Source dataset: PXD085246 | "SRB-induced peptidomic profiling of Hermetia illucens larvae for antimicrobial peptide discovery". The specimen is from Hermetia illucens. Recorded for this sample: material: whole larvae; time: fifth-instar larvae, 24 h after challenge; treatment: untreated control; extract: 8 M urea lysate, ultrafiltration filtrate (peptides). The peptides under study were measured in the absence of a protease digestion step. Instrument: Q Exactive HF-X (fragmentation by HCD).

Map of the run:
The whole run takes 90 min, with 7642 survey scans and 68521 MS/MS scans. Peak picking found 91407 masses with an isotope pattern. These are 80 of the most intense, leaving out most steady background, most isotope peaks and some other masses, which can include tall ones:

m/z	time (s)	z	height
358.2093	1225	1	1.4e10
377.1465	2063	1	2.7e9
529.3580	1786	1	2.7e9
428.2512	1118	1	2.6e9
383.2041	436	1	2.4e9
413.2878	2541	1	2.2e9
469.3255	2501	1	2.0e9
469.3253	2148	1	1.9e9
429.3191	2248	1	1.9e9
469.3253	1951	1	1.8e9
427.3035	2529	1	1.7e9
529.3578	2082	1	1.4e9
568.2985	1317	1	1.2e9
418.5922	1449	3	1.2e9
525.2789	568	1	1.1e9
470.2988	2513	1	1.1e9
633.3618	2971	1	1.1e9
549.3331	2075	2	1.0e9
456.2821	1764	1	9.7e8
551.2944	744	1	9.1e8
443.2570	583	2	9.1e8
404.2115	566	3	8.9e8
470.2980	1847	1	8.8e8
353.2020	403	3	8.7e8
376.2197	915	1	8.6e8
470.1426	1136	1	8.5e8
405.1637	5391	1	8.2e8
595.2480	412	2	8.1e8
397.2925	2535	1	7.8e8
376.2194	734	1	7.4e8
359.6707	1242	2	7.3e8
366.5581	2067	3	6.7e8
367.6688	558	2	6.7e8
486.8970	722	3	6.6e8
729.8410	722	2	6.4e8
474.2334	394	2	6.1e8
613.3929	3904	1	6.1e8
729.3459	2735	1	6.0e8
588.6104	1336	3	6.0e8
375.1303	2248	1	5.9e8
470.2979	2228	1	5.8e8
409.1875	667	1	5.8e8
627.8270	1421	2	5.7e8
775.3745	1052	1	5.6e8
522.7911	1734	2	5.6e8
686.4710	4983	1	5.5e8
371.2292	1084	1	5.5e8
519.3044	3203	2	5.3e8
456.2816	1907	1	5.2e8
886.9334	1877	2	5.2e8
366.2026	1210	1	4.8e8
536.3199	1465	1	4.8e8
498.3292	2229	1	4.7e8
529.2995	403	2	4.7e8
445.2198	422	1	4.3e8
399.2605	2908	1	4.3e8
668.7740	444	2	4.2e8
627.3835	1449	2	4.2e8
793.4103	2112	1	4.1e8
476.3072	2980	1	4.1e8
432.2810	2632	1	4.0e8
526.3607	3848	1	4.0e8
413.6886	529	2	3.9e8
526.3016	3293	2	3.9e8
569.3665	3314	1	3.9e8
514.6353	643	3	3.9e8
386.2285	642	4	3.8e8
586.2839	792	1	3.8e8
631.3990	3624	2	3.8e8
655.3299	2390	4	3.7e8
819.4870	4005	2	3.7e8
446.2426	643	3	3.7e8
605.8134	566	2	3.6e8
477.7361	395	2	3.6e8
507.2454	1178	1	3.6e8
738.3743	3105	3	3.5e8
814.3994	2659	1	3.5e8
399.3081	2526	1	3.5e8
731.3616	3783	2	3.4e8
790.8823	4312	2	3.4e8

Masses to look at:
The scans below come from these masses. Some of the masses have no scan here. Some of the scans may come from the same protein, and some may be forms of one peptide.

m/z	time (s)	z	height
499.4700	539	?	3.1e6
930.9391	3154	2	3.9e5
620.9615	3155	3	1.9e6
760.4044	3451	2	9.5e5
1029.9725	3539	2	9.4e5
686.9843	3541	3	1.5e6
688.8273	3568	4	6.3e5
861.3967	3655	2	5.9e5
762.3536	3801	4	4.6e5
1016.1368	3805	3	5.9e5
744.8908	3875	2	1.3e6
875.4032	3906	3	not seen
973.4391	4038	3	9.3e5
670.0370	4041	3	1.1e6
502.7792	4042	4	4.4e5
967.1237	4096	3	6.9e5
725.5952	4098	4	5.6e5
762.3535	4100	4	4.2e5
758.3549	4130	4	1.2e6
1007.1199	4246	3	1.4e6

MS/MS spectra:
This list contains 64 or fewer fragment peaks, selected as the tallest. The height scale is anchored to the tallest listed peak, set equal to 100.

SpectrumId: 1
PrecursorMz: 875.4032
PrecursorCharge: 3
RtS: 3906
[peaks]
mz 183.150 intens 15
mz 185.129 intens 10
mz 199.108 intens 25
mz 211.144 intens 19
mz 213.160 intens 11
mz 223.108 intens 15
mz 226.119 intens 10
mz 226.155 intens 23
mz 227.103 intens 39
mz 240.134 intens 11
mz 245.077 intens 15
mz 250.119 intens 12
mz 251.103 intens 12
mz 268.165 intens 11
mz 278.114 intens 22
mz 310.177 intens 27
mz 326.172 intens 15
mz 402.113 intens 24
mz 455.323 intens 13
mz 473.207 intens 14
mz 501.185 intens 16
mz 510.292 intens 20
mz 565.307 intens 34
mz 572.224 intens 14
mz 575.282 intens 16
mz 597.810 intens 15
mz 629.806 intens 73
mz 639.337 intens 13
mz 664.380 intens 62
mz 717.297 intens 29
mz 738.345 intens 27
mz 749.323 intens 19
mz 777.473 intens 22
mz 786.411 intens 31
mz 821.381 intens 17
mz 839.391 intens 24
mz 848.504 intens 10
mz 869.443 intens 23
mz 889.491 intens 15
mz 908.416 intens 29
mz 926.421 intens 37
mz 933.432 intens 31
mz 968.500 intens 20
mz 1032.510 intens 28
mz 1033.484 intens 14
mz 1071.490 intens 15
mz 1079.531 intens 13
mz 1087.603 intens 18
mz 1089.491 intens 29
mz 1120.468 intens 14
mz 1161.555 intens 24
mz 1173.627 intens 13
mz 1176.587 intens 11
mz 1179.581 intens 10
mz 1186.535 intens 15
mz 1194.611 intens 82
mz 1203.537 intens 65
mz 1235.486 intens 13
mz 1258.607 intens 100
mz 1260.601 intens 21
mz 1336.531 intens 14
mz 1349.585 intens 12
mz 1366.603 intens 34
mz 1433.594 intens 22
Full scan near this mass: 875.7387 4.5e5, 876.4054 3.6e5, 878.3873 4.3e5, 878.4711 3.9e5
Marked peaks:
ion	m/z
y2 +YK	310.177
y4 +SI	510.292
y5 +E	639.337
y6 +F	786.411
y7 +M[Oxidation]	933.432
y8 +V	1032.510
y9 +E	1161.555
y10 +P	1258.607
y10 2+	629.806
b2 +KP	226.155
b5 +DSF	575.282
b6 +Y	738.345
b7 +T	839.391
b8 +S	926.421
b9 +Y	1089.491
b10 +N	1203.537
b11 +Y	1366.603
y7-CH4SO	869.443
y10-CH4SO	1194.611
y10-CH4SO 2+	597.810
b7-H2O	821.381
b8-H2O	908.416
b9-H2O	1071.490
b11-NH3	1349.585
internal-PE-CO	199.108
internal-SY-CO	223.108
internal-PE	227.103
internal-YN-CO	250.119
internal-SY	251.103
internal-YN	278.114
internal-PEV	326.172
internal-PEVM[Oxidation]	473.207
internal-PEVM[Oxidation]FE	749.323
Proposed sequence: KPDSFYTSYNYPEVM[Oxidation]FESIYK
Reliability: 99%
Alternative assignments: nothing close
Protein: Uncharacterized protein (HERILL_LOCUS4192, A0A7R8UJC0)

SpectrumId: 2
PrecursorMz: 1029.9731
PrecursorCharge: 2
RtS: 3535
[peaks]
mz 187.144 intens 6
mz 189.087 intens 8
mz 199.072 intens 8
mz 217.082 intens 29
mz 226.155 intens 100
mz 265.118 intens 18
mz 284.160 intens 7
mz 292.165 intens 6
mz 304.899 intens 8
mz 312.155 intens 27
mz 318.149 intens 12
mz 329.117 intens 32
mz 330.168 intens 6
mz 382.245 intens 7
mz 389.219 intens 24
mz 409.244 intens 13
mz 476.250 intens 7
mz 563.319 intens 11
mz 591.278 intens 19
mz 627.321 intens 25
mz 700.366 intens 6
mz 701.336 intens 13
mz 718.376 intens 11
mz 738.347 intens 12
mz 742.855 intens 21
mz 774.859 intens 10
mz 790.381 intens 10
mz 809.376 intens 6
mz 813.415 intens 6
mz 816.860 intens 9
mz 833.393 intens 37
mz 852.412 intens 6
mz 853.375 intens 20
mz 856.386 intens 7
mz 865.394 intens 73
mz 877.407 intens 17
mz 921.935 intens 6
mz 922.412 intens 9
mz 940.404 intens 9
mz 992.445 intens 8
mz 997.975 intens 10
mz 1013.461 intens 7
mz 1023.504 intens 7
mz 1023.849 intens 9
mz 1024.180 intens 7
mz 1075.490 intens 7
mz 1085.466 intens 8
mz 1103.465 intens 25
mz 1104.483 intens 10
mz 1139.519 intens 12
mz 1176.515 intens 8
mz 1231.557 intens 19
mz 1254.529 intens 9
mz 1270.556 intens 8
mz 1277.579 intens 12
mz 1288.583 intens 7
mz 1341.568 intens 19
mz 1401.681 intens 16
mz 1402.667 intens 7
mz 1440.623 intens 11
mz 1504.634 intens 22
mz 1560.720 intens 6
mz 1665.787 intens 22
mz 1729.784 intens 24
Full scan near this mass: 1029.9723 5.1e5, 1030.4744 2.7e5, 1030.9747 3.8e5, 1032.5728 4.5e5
Marked peaks:
ion	m/z
y2 +M[Oxidation]Y	329.117
y5 +KGL	627.321
y6 +Y	790.381
y7 +S	877.407
y8 +D	992.445
y9 +F	1139.519
y10 +D	1254.529
y11 +S	1341.568
y12 +Y	1504.634
y13 2+ +K	816.860
y14 +P	1729.784
y14 2+	865.394
y15 2+ +I	921.935
b2 +DT	217.082
b3 +I	330.168
b6 +PKY	718.376
b13	1560.720
b14 2+ +G	809.376
y2-CH4SO	265.118
y5-CH4SO	563.319
y7-CH4SO	813.415
y14-CH4SO	1665.787
y14-CH4SO 2+	833.393
y14-H2O 2+	856.386
b2-H2O	199.072
b3-H2O	312.155
b6-H2O	700.366
a2	189.087
precursor-CH4SO 2+	997.975
internal-GLM[Oxidation]	318.149
internal-PKY	389.219
internal-PKYS	476.250
internal-PKYSD	591.278
internal-PKYSDF	738.347
Proposed sequence: DTIPKYSDFDSYKGLM[Oxidation]Y
Reliability: 99%
Alternative assignments: nothing close
Protein: Uncharacterized protein (HERILL_LOCUS4192, A0A7R8UJC0)

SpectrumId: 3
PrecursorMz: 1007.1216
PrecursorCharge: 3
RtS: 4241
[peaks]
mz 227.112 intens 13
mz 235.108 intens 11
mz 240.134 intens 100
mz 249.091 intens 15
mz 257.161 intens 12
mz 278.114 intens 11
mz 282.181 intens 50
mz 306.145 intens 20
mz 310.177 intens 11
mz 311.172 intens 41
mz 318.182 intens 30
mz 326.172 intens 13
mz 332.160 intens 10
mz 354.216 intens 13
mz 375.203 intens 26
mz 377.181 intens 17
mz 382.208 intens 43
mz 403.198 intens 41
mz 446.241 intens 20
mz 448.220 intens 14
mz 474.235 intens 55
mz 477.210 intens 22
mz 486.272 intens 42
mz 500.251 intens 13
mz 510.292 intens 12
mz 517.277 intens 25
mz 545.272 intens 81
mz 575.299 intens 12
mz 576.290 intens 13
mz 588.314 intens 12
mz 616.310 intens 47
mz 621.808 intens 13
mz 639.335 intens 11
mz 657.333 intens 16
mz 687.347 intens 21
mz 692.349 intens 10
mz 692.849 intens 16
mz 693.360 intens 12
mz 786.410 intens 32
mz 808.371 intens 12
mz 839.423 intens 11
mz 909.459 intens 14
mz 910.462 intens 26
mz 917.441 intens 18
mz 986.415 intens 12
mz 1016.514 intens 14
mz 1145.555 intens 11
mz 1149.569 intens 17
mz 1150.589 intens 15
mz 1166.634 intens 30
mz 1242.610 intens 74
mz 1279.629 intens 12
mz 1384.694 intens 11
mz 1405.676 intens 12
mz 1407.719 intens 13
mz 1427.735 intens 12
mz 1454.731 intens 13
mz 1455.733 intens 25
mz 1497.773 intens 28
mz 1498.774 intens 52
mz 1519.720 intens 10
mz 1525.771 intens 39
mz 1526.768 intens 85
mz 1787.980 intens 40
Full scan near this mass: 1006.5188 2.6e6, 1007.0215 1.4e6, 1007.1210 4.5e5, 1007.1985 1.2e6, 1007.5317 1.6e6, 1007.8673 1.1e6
Relative to scan 1, the neutral mass is about 395.16 Da heavier. Recurring here: that scan's y2, y4, y5 and y6.
Marked peaks:
ion	m/z
y2 +YK	310.177
y4 +SI	510.292
y5 +E	639.335
y6 +F	786.410
y7 +M	917.441
y8 +V	1016.514
y9 +E	1145.555
y10 +P	1242.610
y10 2+	621.808
y11 +Y	1405.676
y12 +N	1519.720
b2 +TM[Oxidation]	249.091
y8-NH3 2+	500.251
Proposed sequence: TM[Oxidation]YKPDSFYTSYNYPEVMFESIYK
Reliability: 99%
Alternative assignments: nothing close
Protein: Uncharacterized protein (HERILL_LOCUS4192, A0A7R8UJC0)

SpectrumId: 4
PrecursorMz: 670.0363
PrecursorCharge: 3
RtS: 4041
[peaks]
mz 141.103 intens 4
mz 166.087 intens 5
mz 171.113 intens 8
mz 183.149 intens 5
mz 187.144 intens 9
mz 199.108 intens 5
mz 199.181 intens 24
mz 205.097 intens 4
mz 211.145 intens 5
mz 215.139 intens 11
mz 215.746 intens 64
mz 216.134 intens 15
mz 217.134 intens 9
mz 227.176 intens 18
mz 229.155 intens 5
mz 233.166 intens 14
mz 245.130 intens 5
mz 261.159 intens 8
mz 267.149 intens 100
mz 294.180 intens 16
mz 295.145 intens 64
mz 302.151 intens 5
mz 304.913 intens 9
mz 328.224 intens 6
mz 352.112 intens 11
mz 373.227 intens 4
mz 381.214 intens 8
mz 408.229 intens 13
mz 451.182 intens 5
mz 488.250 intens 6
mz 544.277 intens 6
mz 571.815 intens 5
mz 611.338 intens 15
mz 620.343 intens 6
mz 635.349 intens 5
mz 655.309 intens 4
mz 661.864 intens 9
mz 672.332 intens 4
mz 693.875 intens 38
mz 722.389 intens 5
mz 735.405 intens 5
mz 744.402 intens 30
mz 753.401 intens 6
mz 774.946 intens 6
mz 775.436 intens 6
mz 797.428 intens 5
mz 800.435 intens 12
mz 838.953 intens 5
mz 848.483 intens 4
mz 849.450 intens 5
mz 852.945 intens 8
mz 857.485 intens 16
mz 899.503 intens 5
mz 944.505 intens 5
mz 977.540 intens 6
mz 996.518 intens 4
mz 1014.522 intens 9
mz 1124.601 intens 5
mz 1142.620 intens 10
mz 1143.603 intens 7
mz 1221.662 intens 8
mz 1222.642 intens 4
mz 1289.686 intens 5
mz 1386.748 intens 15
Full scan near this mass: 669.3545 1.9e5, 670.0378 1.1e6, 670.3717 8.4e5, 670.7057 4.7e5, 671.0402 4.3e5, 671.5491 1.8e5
Marked peaks:
ion	m/z
y1 +F	166.087
y2 +K	294.180
y3 +S	381.214
y4 +Y	544.277
y5 +Q	672.332
y6 +K	800.435
y7 +V	899.503
y8 +D	1014.522
y9 +K	1142.620
y9 2+	571.815
y10 +F	1289.686
y11 +P	1386.748
y11 2+	693.875
y12 2+ +T	744.402
y14 2+ +II	857.485
b2 +FF	295.145
b3 +I	408.229
y5-NH3	655.309
y8-H2O	996.518
y9-H2O	1124.601
y12-H2O 2+	735.405
b7-H2O	848.483
b8-NH3	977.540
b14-NH3 2+	849.450
a2	267.149
internal-TP-CO	171.113
internal-IT-CO	187.144
internal-TP	199.108
internal-II-CO	199.181
internal-IT	215.139
internal-SK	216.134
internal-PF-CO	217.134
internal-II	227.176
internal-FI-CO	233.166
internal-PF	245.130
internal-FI	261.159
internal-IIT	328.224
internal-PFK	373.227
internal-PFKD	488.250
Proposed sequence: FFIITPFKDVKQYSKF
Reliability: 99%
Alternative assignments: nothing close
Protein: Uncharacterized protein (HERILL_LOCUS4192, A0A7R8UJC0)

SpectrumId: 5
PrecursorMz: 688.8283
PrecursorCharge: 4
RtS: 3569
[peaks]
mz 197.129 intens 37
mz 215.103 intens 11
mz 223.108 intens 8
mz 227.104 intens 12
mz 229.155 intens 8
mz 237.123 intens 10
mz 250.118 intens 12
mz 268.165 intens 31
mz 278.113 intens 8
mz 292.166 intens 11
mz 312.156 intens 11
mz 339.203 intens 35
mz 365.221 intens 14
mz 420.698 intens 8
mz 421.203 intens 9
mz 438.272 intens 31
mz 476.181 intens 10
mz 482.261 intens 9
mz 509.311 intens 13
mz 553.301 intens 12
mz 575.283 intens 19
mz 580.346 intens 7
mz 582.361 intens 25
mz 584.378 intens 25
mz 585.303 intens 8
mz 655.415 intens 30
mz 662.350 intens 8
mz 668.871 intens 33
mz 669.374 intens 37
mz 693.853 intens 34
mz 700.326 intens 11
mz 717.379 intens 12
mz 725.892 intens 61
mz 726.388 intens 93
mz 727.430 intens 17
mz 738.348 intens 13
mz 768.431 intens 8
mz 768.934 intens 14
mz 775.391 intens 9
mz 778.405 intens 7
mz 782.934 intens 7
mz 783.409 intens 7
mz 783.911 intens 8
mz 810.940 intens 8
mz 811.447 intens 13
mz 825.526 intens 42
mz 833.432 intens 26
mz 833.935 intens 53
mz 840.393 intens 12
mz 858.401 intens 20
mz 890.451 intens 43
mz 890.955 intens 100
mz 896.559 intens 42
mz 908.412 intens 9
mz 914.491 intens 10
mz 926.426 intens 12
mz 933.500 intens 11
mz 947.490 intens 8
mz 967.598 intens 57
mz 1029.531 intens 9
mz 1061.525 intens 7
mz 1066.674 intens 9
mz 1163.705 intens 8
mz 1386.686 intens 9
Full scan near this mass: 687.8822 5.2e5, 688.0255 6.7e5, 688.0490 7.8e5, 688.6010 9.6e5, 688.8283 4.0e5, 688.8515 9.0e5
Relative to scan 1, the neutral mass is about 128.10 Da heavier. The peaks in common include that scan's b5, b6 and b8. Moved by the same mass, divided by the ion's charge: scan 1's y2 to 438.272 (y3 here), y6 to 914.491 (y7 here), y7 to 1061.525 (y8 here), y10 to 1386.686 (y11 here), y10 2+ to 693.853 (y11 2+ here).
Marked peaks:
ion	m/z
y3 +YKK	438.272
y7	914.491
y8 +M[Oxidation]	1061.525
y11 +PEV	1386.686
y11 2+	693.853
y12 2+ +Y	775.391
b5	575.283
b6 +Y	738.348
b8 +TS	926.426
b8-H2O	908.412
Proposed sequence: KPDSFYTSYNYPEVM[Oxidation]FESIYKK
Reliability: 90%
Alternative assignments: nothing close
Protein: Uncharacterized protein (HERILL_LOCUS4192, A0A7R8UJC0)
Further peaks fit a co-eluting peptide: DVPVAAVAAPVVAAK (2+, m/z 689.41): b2 215.103, b3 312.156, b5 482.261, b6 553.301, y6 584.378, y7 655.415, y10 896.559, y11 967.598

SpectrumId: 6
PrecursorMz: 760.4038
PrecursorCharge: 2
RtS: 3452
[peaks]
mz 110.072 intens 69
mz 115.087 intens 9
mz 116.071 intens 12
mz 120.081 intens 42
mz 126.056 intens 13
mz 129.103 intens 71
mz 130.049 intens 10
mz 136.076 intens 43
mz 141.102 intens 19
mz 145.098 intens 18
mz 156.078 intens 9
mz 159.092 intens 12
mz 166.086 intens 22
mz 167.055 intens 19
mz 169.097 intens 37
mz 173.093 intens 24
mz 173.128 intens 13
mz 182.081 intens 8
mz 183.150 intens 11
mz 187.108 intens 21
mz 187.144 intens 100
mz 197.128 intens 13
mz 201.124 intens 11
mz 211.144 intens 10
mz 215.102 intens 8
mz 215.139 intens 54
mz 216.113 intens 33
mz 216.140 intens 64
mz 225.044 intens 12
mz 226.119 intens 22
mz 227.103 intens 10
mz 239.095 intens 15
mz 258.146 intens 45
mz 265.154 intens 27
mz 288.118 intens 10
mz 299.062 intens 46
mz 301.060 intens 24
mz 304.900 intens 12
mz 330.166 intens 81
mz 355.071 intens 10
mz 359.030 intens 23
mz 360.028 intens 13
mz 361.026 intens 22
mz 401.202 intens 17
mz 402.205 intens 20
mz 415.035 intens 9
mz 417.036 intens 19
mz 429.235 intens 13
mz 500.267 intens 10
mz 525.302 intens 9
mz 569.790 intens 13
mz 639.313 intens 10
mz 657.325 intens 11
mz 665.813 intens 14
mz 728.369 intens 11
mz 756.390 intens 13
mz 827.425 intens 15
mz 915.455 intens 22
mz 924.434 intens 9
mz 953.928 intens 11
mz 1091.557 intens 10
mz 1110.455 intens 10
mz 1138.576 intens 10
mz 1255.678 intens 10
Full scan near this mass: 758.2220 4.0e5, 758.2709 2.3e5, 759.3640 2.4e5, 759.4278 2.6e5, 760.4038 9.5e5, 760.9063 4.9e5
Marked peaks:
ion	m/z
y1 +F	166.086
y2 +V	265.154
b2 +TL	215.139
b3 +D	330.166
b4 +V	429.235
b5 +A	500.267
b2-H2O	197.128
b11-H2O	1138.576
b11-H2O 2+	569.790
a2	187.144
internal-VAS	258.146
internal-PQTVV	525.302
F immonium	120.081
Proposed sequence: TLDVASDKPQTVVF
Reliability: 90%
Alternative assignments: nothing close
Protein: Uncharacterized protein (HERILL_LOCUS4192, A0A7R8UJC0)

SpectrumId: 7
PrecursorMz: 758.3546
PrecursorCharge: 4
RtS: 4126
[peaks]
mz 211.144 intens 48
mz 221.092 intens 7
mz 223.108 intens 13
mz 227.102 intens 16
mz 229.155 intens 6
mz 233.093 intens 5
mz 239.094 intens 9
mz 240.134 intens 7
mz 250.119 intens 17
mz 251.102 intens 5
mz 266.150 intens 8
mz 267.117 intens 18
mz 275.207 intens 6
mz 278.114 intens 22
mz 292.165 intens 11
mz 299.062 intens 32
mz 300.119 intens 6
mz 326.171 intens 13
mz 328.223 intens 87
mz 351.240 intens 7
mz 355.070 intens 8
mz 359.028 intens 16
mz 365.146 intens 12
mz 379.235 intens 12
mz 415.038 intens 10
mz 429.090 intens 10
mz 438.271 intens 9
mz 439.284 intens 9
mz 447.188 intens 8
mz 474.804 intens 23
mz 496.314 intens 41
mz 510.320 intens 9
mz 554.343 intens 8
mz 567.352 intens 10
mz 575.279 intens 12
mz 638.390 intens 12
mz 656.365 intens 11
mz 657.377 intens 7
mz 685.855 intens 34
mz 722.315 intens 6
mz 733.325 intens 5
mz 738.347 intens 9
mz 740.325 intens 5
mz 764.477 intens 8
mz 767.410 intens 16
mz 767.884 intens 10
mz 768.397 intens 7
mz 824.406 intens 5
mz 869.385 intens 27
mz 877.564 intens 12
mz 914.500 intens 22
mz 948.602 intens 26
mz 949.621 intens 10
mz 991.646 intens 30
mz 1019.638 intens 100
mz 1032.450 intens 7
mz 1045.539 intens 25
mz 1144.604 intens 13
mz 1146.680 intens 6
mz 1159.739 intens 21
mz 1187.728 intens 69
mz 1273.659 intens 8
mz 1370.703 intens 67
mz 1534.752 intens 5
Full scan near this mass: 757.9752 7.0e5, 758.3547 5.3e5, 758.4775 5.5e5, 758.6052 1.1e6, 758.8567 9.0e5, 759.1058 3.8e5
Marked peaks:
ion	m/z
y2 +KK	275.207
y3 +Y	438.271
y5 +SI	638.390
y7 +FE	914.500
y8 +M	1045.539
y9 +V	1144.604
y10 +E	1273.659
y11 +P	1370.703
y11 2+	685.855
y13 2+ +NY	824.406
b6	722.315
b7 +F	869.385
b8 +Y	1032.450
a2	267.117
internal-PDS	300.119
internal-PEV	326.171
internal-SYN	365.146
internal-PDSF	447.188
internal-PEVMFE	733.325
Proposed sequence: MYKPDSFYTSYNYPEVMFESIYKK
Reliability: 99%
Alternative assignments: nothing close
Protein: Uncharacterized protein (HERILL_LOCUS4192, A0A7R8UJC0)
Further peaks fit a co-eluting peptide: LAARAAPLLAAPAPIV (2+, m/z 757.98): y3 328.223, y5 496.314, b6 554.343, y6 567.352, b8 764.477, b9 877.564, b10 948.602, b11 1019.638, b13 1187.728

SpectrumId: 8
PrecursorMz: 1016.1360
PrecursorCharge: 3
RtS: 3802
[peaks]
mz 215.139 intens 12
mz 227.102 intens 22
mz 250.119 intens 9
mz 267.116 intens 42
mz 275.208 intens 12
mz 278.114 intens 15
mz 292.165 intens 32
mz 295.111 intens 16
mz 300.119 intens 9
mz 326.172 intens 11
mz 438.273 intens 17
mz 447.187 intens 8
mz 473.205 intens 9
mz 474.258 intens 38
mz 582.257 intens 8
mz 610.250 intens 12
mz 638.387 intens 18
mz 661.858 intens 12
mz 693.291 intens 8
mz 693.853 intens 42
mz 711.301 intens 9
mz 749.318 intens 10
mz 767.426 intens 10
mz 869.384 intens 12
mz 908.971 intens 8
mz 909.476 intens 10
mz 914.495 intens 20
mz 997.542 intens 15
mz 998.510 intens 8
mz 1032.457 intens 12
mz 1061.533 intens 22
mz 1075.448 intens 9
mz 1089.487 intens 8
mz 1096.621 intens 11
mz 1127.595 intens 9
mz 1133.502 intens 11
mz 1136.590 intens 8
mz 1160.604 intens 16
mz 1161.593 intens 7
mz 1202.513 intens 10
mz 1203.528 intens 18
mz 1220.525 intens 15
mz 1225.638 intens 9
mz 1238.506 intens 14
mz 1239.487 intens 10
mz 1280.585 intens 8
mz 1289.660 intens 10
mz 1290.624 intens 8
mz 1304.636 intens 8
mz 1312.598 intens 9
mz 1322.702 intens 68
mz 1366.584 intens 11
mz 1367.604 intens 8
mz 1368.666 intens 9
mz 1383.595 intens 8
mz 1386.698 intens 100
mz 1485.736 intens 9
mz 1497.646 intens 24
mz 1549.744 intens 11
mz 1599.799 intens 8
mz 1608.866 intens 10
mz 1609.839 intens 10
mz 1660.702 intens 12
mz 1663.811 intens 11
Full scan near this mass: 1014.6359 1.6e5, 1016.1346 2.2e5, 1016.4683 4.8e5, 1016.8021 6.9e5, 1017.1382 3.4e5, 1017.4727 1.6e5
Against scan 7, this peptide measures about 16.00 Da heavier. Shared peaks include scan 7's b7, b8, y2, y3, y5 and y7. Shifted by that mass, divided by the ion's charge: scan 7's y8 to 1061.533, y9 to 1160.604, y10 to 1289.660, y11 to 1386.698, y11 2+ to 693.853.
Marked peaks:
ion	m/z
y2 +KK	275.208
y3 +Y	438.273
y5 +SI	638.387
y6 +E	767.426
y7 +F	914.495
y8 +M[Oxidation]	1061.533
y9 +V	1160.604
y10 +E	1289.660
y11 +P	1386.698
y11 2+	693.853
y12 +Y	1549.744
y13 +N	1663.811
y21 2+	1312.598
b2 +MY	295.111
b7	869.384
b8 +Y	1032.457
b9 +T	1133.502
b10 +S	1220.525
b11 +Y	1383.595
b12 +N	1497.646
b12 2+	749.318
b13 +Y	1660.702
y8-CH4SO	997.542
y11-CH4SO	1322.702
y11-H2O	1368.666
y11-CH4SO 2+	661.858
y13-CH4SO	1599.799
b10-H2O	1202.513
b11-NH3	1366.584
a2	267.116
internal-PE	227.102
internal-YN-CO	250.119
internal-YN	278.114
internal-YK	292.165
internal-PDS	300.119
internal-PEV	326.172
internal-PDSF	447.187
internal-PEVM[Oxidation]	473.205
internal-PDSFY	610.250
internal-PDSFYT	711.301
Proposed sequence: MYKPDSFYTSYNYPEVM[Oxidation]FESIYKK
Reliability: 99%
Alternative assignments: nothing close
Protein: Uncharacterized protein (HERILL_LOCUS4192, A0A7R8UJC0)

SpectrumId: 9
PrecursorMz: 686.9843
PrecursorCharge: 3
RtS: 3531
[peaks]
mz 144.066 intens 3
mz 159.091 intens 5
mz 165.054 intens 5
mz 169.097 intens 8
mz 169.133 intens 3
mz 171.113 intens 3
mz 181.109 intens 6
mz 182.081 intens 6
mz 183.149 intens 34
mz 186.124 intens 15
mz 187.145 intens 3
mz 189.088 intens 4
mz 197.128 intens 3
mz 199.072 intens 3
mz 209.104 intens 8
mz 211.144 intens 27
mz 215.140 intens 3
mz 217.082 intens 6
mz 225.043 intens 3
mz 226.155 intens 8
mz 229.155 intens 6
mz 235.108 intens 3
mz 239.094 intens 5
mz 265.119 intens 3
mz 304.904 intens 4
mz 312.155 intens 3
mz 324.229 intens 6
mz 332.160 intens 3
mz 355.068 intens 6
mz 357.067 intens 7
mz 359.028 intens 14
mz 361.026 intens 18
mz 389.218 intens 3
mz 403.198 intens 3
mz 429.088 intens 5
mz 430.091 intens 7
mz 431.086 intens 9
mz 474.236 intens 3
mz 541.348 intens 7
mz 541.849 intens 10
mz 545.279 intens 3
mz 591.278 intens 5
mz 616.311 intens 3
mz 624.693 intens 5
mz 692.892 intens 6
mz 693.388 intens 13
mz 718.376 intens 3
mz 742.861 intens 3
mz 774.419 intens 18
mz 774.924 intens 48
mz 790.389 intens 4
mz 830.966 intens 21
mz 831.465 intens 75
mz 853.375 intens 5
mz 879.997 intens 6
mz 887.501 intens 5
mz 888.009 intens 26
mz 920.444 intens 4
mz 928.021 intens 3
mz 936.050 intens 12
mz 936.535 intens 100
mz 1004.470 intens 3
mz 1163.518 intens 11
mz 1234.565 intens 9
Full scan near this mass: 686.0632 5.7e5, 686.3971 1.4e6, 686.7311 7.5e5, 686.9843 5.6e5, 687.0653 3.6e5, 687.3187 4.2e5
The same neutral mass as scan 2, at another charge and at about the same time. The peaks in common include scan 2's b2, b6 and y6.
Marked peaks:
ion	m/z
y1 +Y	182.081
y6	790.389
b2 +DT	217.082
b6	718.376
b8 +SD	920.444
y2-CH4SO	265.119
b2-H2O	199.072
b3-H2O	312.155
a2	189.088
Proposed sequence: DTIPKYSDFDSYKGLM[Oxidation]Y
Reliability: 90%
Alternative assignments: nothing close
Protein: Uncharacterized protein (HERILL_LOCUS4192, A0A7R8UJC0)

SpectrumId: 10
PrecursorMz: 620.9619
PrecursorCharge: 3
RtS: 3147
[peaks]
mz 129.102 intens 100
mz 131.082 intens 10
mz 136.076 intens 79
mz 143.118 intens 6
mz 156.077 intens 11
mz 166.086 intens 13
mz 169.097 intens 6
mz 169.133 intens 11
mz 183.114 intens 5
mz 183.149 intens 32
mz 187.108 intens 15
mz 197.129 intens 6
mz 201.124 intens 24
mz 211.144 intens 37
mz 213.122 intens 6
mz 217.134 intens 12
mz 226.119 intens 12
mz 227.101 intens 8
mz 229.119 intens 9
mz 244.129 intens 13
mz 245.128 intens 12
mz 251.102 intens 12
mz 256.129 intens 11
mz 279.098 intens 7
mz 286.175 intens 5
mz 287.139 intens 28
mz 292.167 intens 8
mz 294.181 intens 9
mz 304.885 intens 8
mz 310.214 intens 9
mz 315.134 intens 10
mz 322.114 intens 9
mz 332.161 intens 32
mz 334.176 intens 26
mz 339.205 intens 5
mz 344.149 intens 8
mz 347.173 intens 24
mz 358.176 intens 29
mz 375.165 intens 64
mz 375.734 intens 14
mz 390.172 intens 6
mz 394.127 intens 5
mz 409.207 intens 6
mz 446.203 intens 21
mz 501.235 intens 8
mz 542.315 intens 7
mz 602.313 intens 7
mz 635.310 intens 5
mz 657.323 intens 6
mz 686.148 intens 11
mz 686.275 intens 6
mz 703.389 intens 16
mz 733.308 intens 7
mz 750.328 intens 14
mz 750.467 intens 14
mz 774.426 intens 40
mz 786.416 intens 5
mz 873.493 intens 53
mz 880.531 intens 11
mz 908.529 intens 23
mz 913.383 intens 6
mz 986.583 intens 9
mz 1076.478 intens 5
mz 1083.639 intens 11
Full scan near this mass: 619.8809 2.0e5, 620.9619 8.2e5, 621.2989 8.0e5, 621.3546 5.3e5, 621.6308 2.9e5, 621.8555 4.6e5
Marked peaks:
ion	m/z
y1 +F	166.086
y2 +K	294.181
y3 +D	409.207
y5 +TF	657.323
b2 +KD	244.129
b5 +IDY	635.310
b6 +D	750.328
b7 +Y	913.383
b2-H2O	226.119
b2-NH3	227.101
b3-H2O	339.205
b6-NH3	733.308
Y immonium	136.076
Proposed sequence: KDIDYDYYKTFDKF
Reliability: 99%
Alternative assignments: nothing close
Protein: Uncharacterized protein (HERILL_LOCUS4192, A0A7R8UJC0)

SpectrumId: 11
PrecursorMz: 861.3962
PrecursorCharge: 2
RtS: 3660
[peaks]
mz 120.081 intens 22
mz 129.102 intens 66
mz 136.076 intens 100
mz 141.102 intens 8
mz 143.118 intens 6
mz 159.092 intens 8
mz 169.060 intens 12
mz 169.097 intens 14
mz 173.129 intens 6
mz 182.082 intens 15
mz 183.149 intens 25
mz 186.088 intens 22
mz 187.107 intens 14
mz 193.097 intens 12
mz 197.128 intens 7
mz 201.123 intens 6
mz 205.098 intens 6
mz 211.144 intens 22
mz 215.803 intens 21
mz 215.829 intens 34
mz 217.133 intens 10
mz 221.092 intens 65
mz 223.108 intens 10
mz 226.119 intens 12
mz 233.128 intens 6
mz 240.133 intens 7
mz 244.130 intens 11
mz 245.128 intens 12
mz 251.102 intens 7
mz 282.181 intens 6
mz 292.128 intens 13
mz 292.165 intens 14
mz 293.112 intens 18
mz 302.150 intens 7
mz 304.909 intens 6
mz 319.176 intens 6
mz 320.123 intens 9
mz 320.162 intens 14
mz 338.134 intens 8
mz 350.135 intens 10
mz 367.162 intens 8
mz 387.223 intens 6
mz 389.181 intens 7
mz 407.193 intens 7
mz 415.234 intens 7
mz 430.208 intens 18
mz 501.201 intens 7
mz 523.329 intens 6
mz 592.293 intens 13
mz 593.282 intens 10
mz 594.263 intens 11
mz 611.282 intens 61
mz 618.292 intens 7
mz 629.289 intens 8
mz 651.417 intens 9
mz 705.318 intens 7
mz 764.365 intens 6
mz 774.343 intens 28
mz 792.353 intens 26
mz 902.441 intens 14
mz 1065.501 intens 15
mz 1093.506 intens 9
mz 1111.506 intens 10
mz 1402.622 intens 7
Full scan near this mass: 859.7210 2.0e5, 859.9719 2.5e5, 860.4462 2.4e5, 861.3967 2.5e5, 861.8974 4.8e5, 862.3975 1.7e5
Marked peaks:
ion	m/z
y1 +Y	182.082
y3 +GQ	367.162
y5 +PF	611.282
y6 +Y	774.343
y7 +K	902.441
y8 +Y	1065.501
y11 +SSY	1402.622
b2 +YG	221.092
b3 +V	320.162
b4 +S	407.193
b9	1111.506
y2-H2O	292.128
y2-NH3	293.112
y3-NH3	350.135
y5-NH3	594.263
b3-H2O	302.150
b4-H2O	389.181
b9-H2O	1093.506
a2	193.097
a3	292.165
internal-VS-H2O	169.097
internal-GQ	186.088
internal-VS	187.107
internal-FG	205.098
internal-PF-CO	217.133
internal-SY-CO	223.108
internal-GVS-H2O	226.119
internal-GVS	244.130
internal-PF	245.128
internal-SY	251.102
internal-SSY-H2O	320.123
internal-SSY	338.134
internal-PFGQ	430.208
internal-SSYY	501.201
internal-YYKY	618.292
F immonium	120.081
Y immonium	136.076
Proposed sequence: YGVSSYYKYPFGQY
Reliability: 99%
Alternative assignments: nothing close
Protein: Uncharacterized protein (HERILL_LOCUS4192, A0A7R8UJC0)

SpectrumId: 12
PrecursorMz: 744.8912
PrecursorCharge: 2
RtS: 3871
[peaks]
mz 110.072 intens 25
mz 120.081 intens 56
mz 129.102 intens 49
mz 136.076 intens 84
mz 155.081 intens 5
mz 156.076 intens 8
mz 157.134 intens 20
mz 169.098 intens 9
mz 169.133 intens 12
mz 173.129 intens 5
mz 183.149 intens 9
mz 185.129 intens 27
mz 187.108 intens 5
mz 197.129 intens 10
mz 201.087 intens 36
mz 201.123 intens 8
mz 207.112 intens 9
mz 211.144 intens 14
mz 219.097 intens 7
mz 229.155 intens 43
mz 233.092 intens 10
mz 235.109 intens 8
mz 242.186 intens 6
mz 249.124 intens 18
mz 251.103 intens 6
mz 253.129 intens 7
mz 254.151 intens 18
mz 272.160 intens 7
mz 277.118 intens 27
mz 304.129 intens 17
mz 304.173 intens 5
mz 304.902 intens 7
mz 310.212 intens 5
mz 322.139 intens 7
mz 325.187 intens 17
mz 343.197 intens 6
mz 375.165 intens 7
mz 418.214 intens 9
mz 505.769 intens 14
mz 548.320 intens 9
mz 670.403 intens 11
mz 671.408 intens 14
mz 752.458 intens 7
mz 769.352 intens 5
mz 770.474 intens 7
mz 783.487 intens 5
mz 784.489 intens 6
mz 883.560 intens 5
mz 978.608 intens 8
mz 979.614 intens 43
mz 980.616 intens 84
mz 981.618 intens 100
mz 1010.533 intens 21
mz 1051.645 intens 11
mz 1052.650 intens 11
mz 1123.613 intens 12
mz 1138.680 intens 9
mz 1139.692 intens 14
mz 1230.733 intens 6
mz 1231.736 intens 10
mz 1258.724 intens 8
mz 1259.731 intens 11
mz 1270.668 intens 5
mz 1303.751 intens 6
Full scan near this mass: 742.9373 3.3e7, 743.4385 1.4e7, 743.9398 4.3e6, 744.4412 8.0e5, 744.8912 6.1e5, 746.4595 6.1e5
Marked peaks:
ion	m/z
y2 +EA	219.097
b2 +LK	242.186
b9	1010.533
b9 2+	505.769
b10 +I	1123.613
y2-H2O	201.087
F immonium	120.081
Proposed sequence: LKGKSFSFDIFEA
Reliability: 80%
Alternative assignments: nothing close
Protein: Uncharacterized protein (HERILL_LOCUS4192, A0A7R8UJC0), if the peptide is right

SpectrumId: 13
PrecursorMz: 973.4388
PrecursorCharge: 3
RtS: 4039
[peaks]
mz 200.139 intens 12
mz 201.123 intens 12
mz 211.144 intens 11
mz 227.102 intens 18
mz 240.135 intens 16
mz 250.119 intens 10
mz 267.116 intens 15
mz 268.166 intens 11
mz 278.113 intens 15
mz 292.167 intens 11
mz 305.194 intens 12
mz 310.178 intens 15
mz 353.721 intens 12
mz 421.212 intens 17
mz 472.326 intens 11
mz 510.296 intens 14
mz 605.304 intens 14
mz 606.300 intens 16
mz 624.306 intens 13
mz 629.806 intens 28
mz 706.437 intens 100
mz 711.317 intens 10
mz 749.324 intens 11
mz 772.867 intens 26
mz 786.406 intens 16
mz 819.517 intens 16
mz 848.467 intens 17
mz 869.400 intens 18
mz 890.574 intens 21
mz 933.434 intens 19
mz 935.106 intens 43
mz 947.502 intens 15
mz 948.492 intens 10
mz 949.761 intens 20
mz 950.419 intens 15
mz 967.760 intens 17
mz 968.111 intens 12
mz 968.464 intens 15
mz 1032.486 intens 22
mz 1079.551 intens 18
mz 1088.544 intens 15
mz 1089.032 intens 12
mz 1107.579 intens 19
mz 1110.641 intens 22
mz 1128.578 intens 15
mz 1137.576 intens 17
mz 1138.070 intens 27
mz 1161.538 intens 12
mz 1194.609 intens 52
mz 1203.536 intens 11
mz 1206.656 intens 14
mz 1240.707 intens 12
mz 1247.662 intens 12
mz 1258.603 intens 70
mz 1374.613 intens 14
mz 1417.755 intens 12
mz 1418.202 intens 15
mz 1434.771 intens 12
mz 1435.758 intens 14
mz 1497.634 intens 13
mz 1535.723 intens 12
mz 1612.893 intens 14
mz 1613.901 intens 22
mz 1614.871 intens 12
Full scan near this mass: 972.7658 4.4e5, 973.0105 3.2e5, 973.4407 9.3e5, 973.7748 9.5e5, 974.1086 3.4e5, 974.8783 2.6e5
Compared with scan 3, this peptide measures about 101.05 Da lighter. The peaks in common include scan 3's y2, y4 and y6.
Marked peaks:
ion	m/z
y2 +YK	310.178
y4 +SI	510.296
y6 +FE	786.406
y7 +M[Oxidation]	933.434
y9 +EV	1161.538
y10 +P	1258.603
y10 2+	629.806
y12 +NY	1535.723
b7	869.400
b12	1497.634
b12 2+	749.324
y2-H2O	292.167
y10-CH4SO	1194.609
a2	267.116
precursor-NH3 3+	967.760
Proposed sequence: MYKPDSFYTSYNYPEVM[Oxidation]FESIYK
Reliability: 90%
Alternative assignments: nothing close
Protein: Uncharacterized protein (HERILL_LOCUS4192, A0A7R8UJC0)

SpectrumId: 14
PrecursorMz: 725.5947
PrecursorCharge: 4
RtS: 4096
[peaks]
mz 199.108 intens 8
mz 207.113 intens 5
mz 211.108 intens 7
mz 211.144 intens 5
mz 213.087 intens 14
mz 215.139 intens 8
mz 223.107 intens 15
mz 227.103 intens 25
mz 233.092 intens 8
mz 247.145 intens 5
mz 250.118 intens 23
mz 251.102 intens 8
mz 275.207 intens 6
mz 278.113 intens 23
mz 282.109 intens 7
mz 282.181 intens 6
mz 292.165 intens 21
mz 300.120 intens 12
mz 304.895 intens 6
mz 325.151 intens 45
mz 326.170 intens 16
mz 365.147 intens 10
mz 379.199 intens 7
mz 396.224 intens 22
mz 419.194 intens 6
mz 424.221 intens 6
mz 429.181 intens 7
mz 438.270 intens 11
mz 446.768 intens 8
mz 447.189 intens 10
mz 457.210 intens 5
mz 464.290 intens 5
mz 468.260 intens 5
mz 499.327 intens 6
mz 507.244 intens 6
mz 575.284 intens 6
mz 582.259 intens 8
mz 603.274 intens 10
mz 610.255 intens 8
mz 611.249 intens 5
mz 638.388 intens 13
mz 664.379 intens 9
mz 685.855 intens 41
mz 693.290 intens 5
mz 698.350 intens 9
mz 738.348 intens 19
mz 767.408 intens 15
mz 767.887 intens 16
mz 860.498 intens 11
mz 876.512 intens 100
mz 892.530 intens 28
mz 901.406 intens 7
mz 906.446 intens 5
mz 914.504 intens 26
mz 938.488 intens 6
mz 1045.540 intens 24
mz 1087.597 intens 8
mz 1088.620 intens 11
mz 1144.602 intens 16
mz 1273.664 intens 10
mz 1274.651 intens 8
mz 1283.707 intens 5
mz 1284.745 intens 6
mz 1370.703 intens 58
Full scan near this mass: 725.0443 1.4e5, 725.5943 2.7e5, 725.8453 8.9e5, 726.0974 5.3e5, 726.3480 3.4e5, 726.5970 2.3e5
Compared with scan 7, this peptide measures about 131.04 Da lighter. Recurring here: that scan's y3, y5, y7, y8, y9, y10, y11 and y11 2+. Moved by the same mass: scan 7's b7 to 738.348 (b6 here), b8 to 901.406 (b7 here).
Marked peaks:
ion	m/z
y2 +KK	275.207
y3 +Y	438.270
y5 +SI	638.388
y7 +FE	914.504
y8 +M	1045.540
y9 +V	1144.602
y10 +E	1273.664
y11 +P	1370.703
y11 2+	685.855
b2 +YK	292.165
b6	738.348
b7 +Y	901.406
internal-PDS-H2O	282.109
internal-PDS	300.120
internal-PEV	326.170
internal-SYN	365.147
internal-PDSF	447.189
internal-PEVM	457.210
internal-PDSFY	610.255
Proposed sequence: YKPDSFYTSYNYPEVMFESIYKK
Reliability: 99%
Alternative assignments: nothing close
Protein: Uncharacterized protein (HERILL_LOCUS4192, A0A7R8UJC0)

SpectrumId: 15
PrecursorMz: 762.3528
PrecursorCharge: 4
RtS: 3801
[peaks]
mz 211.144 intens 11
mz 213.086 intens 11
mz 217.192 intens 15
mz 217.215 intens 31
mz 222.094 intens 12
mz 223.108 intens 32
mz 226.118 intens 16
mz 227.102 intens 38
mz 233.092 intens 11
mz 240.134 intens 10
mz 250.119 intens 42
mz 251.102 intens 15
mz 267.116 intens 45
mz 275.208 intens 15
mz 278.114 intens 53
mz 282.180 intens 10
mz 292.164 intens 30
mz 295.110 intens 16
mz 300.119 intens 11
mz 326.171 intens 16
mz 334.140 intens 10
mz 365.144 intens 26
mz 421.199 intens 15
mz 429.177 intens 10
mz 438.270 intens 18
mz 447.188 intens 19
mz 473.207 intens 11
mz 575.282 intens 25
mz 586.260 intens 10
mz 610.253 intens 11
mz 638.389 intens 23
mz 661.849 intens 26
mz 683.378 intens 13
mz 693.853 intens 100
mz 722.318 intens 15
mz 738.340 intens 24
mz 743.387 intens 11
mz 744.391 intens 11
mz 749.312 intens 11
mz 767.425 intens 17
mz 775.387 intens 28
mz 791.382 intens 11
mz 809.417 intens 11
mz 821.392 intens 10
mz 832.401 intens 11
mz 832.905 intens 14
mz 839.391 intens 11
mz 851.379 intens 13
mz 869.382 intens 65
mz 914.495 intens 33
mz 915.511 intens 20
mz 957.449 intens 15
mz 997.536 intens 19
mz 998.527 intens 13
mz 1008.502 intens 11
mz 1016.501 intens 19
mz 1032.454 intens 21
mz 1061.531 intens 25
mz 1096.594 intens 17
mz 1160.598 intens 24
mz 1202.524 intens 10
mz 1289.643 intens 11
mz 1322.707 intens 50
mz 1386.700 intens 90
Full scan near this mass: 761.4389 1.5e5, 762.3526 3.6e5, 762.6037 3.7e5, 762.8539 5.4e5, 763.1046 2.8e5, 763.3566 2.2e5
The same neutral mass as scan 8, in a different charge state and at about the same time. The peaks in common include scan 8's y5, y6, y7, y8, y9, y10, y11 and y11 2+.
Marked peaks:
ion	m/z
y2 +KK	275.208
y3 +Y	438.270
y5 +SI	638.389
y6 +E	767.425
y7 +F	914.495
y8 +M[Oxidation]	1061.531
y9 +V	1160.598
y10 +E	1289.643
y11 +P	1386.700
y11 2+	693.853
y12 2+ +Y	775.387
y13 2+ +N	832.401
y15 2+ +SY	957.449
b2 +MY	295.110
b6	722.318
b7 +F	869.382
b8 +Y	1032.454
b12 2+	749.312
y8-CH4SO	997.536
y11-CH4SO 2+	661.849
y12-CH4SO 2+	743.387
b7-H2O	851.379
b10-H2O	1202.524
a2	267.116
internal-PD	213.086
internal-SY-CO	223.108
internal-PE	227.102
internal-SY-H2O	233.092
internal-YN-CO	250.119
internal-SY	251.102
internal-YN	278.114
internal-YK	292.164
internal-PDS	300.119
internal-PEV	326.171
internal-SYN	365.144
internal-PDSF	447.188
internal-PEVM[Oxidation]	473.207
internal-PDSFY	610.253
y13 2+ isotope	832.905
Proposed sequence: MYKPDSFYTSYNYPEVM[Oxidation]FESIYKK
Reliability: 99%
Alternative assignments: nothing close
Protein: Uncharacterized protein (HERILL_LOCUS4192, A0A7R8UJC0)

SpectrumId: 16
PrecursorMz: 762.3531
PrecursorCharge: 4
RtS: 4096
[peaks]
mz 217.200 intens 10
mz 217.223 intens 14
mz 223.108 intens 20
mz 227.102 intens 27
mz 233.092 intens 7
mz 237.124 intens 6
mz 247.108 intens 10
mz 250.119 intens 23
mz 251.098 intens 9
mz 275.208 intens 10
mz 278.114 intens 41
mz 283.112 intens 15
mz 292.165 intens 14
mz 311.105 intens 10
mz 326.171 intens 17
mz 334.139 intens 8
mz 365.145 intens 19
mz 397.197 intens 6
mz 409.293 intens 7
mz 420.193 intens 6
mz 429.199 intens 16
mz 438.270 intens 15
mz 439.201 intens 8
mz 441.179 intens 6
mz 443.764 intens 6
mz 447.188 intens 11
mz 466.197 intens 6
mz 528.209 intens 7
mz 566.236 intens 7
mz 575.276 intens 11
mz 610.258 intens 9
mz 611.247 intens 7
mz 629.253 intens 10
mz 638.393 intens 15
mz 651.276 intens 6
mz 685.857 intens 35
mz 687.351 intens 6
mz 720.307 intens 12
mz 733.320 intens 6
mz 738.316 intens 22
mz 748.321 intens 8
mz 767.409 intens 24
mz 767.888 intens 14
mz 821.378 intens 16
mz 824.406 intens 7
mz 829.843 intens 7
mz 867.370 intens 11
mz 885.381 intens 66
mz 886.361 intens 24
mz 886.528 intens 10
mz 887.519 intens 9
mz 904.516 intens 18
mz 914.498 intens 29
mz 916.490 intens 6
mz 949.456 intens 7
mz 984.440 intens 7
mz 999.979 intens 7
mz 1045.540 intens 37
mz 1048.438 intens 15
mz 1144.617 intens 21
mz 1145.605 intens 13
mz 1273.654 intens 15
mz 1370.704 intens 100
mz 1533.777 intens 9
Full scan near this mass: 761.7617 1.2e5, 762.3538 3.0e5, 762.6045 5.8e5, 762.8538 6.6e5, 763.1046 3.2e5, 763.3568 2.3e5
Same precursor as scan 15, but 5 min later. A modification may sit on another residue here, which would move the fragments between the two sites. The peaks in common include that scan's y2, y3, y5 and y7.
Marked peaks:
ion	m/z
y2 +KK	275.208
y3 +Y	438.270
y5 +SI	638.393
y7 +FE	914.498
y8 +M	1045.540
y9 +V	1144.617
y10 +E	1273.654
y11 +P	1370.704
y11 2+	685.857
y12 +Y	1533.777
y13 2+ +N	824.406
y15 2+ +SY	949.456
y16 2+ +T	999.979
b2 +M[Oxidation]Y	311.105
b3 +K	439.201
b5 +PD	651.276
b6 +S	738.316
b7 +F	885.381
b8 +Y	1048.438
b2-CH4SO	247.108
b6-H2O	720.307
b7-CH4SO	821.378
b7-H2O	867.370
b8-CH4SO	984.440
b9-H2O 2+	566.236
b10-NH3 2+	610.258
b12-H2O 2+	748.321
b13-H2O 2+	829.843
a2	283.112
internal-PE	227.102
internal-YN-CO	250.119
internal-YN	278.114
internal-YK	292.165
internal-PEV	326.171
internal-SYN	365.145
internal-YNY	441.179
internal-PDSF	447.188
internal-TSYN	466.197
internal-SYNY	528.209
internal-PEVMFE	733.320
Proposed sequence: M[Oxidation]YKPDSFYTSYNYPEVMFESIYKK
Reliability: 99%
Alternative assignments: nothing close
Protein: Uncharacterized protein (HERILL_LOCUS4192, A0A7R8UJC0)

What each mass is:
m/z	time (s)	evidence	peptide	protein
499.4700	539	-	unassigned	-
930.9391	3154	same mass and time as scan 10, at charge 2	KDIDYDYYKTFDKF	Uncharacterized protein (A0A7R8UJC0)
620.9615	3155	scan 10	KDIDYDYYKTFDKF	Uncharacterized protein (A0A7R8UJC0)
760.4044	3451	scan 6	TLDVASDKPQTVVF	Uncharacterized protein (A0A7R8UJC0)
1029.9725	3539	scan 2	DTIPKYSDFDSYKGLM[Oxidation]Y	Uncharacterized protein (A0A7R8UJC0)
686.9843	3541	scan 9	DTIPKYSDFDSYKGLM[Oxidation]Y	Uncharacterized protein (A0A7R8UJC0)
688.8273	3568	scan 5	KPDSFYTSYNYPEVM[Oxidation]FESIYKK	Uncharacterized protein (A0A7R8UJC0)
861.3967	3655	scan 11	YGVSSYYKYPFGQY	Uncharacterized protein (A0A7R8UJC0)
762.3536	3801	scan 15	MYKPDSFYTSYNYPEVM[Oxidation]FESIYKK	Uncharacterized protein (A0A7R8UJC0)
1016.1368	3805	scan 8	MYKPDSFYTSYNYPEVM[Oxidation]FESIYKK	Uncharacterized protein (A0A7R8UJC0)
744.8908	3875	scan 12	LKGKSFSFDIFEA (uncertain)	Uncharacterized protein (A0A7R8UJC0), if the peptide is right
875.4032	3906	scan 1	KPDSFYTSYNYPEVM[Oxidation]FESIYK	Uncharacterized protein (A0A7R8UJC0)
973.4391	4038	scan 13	MYKPDSFYTSYNYPEVM[Oxidation]FESIYK	Uncharacterized protein (A0A7R8UJC0)
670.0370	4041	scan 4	FFIITPFKDVKQYSKF	Uncharacterized protein (A0A7R8UJC0)
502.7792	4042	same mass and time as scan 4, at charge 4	FFIITPFKDVKQYSKF	Uncharacterized protein (A0A7R8UJC0)
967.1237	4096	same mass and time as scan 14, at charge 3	YKPDSFYTSYNYPEVMFESIYKK	Uncharacterized protein (A0A7R8UJC0)
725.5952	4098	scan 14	YKPDSFYTSYNYPEVMFESIYKK	Uncharacterized protein (A0A7R8UJC0)
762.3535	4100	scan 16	M[Oxidation]YKPDSFYTSYNYPEVMFESIYKK	Uncharacterized protein (A0A7R8UJC0)
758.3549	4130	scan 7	MYKPDSFYTSYNYPEVMFESIYKK	Uncharacterized protein (A0A7R8UJC0)
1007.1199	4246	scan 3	TM[Oxidation]YKPDSFYTSYNYPEVMFESIYK	Uncharacterized protein (A0A7R8UJC0)

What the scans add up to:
- Scans 1, 2, 3, 4, 5, 6, 7, 8, 9, 10, 11, 13, 14, 15 and 16: 11 peptides of Uncharacterized protein (HERILL_LOCUS4192, A0A7R8UJC0). These scans cover residues 519-532, 636-651, 698-714, 783-796, 1049-1062 and 1076-1100 of its 1100 residues. Scan 12 may belong here too.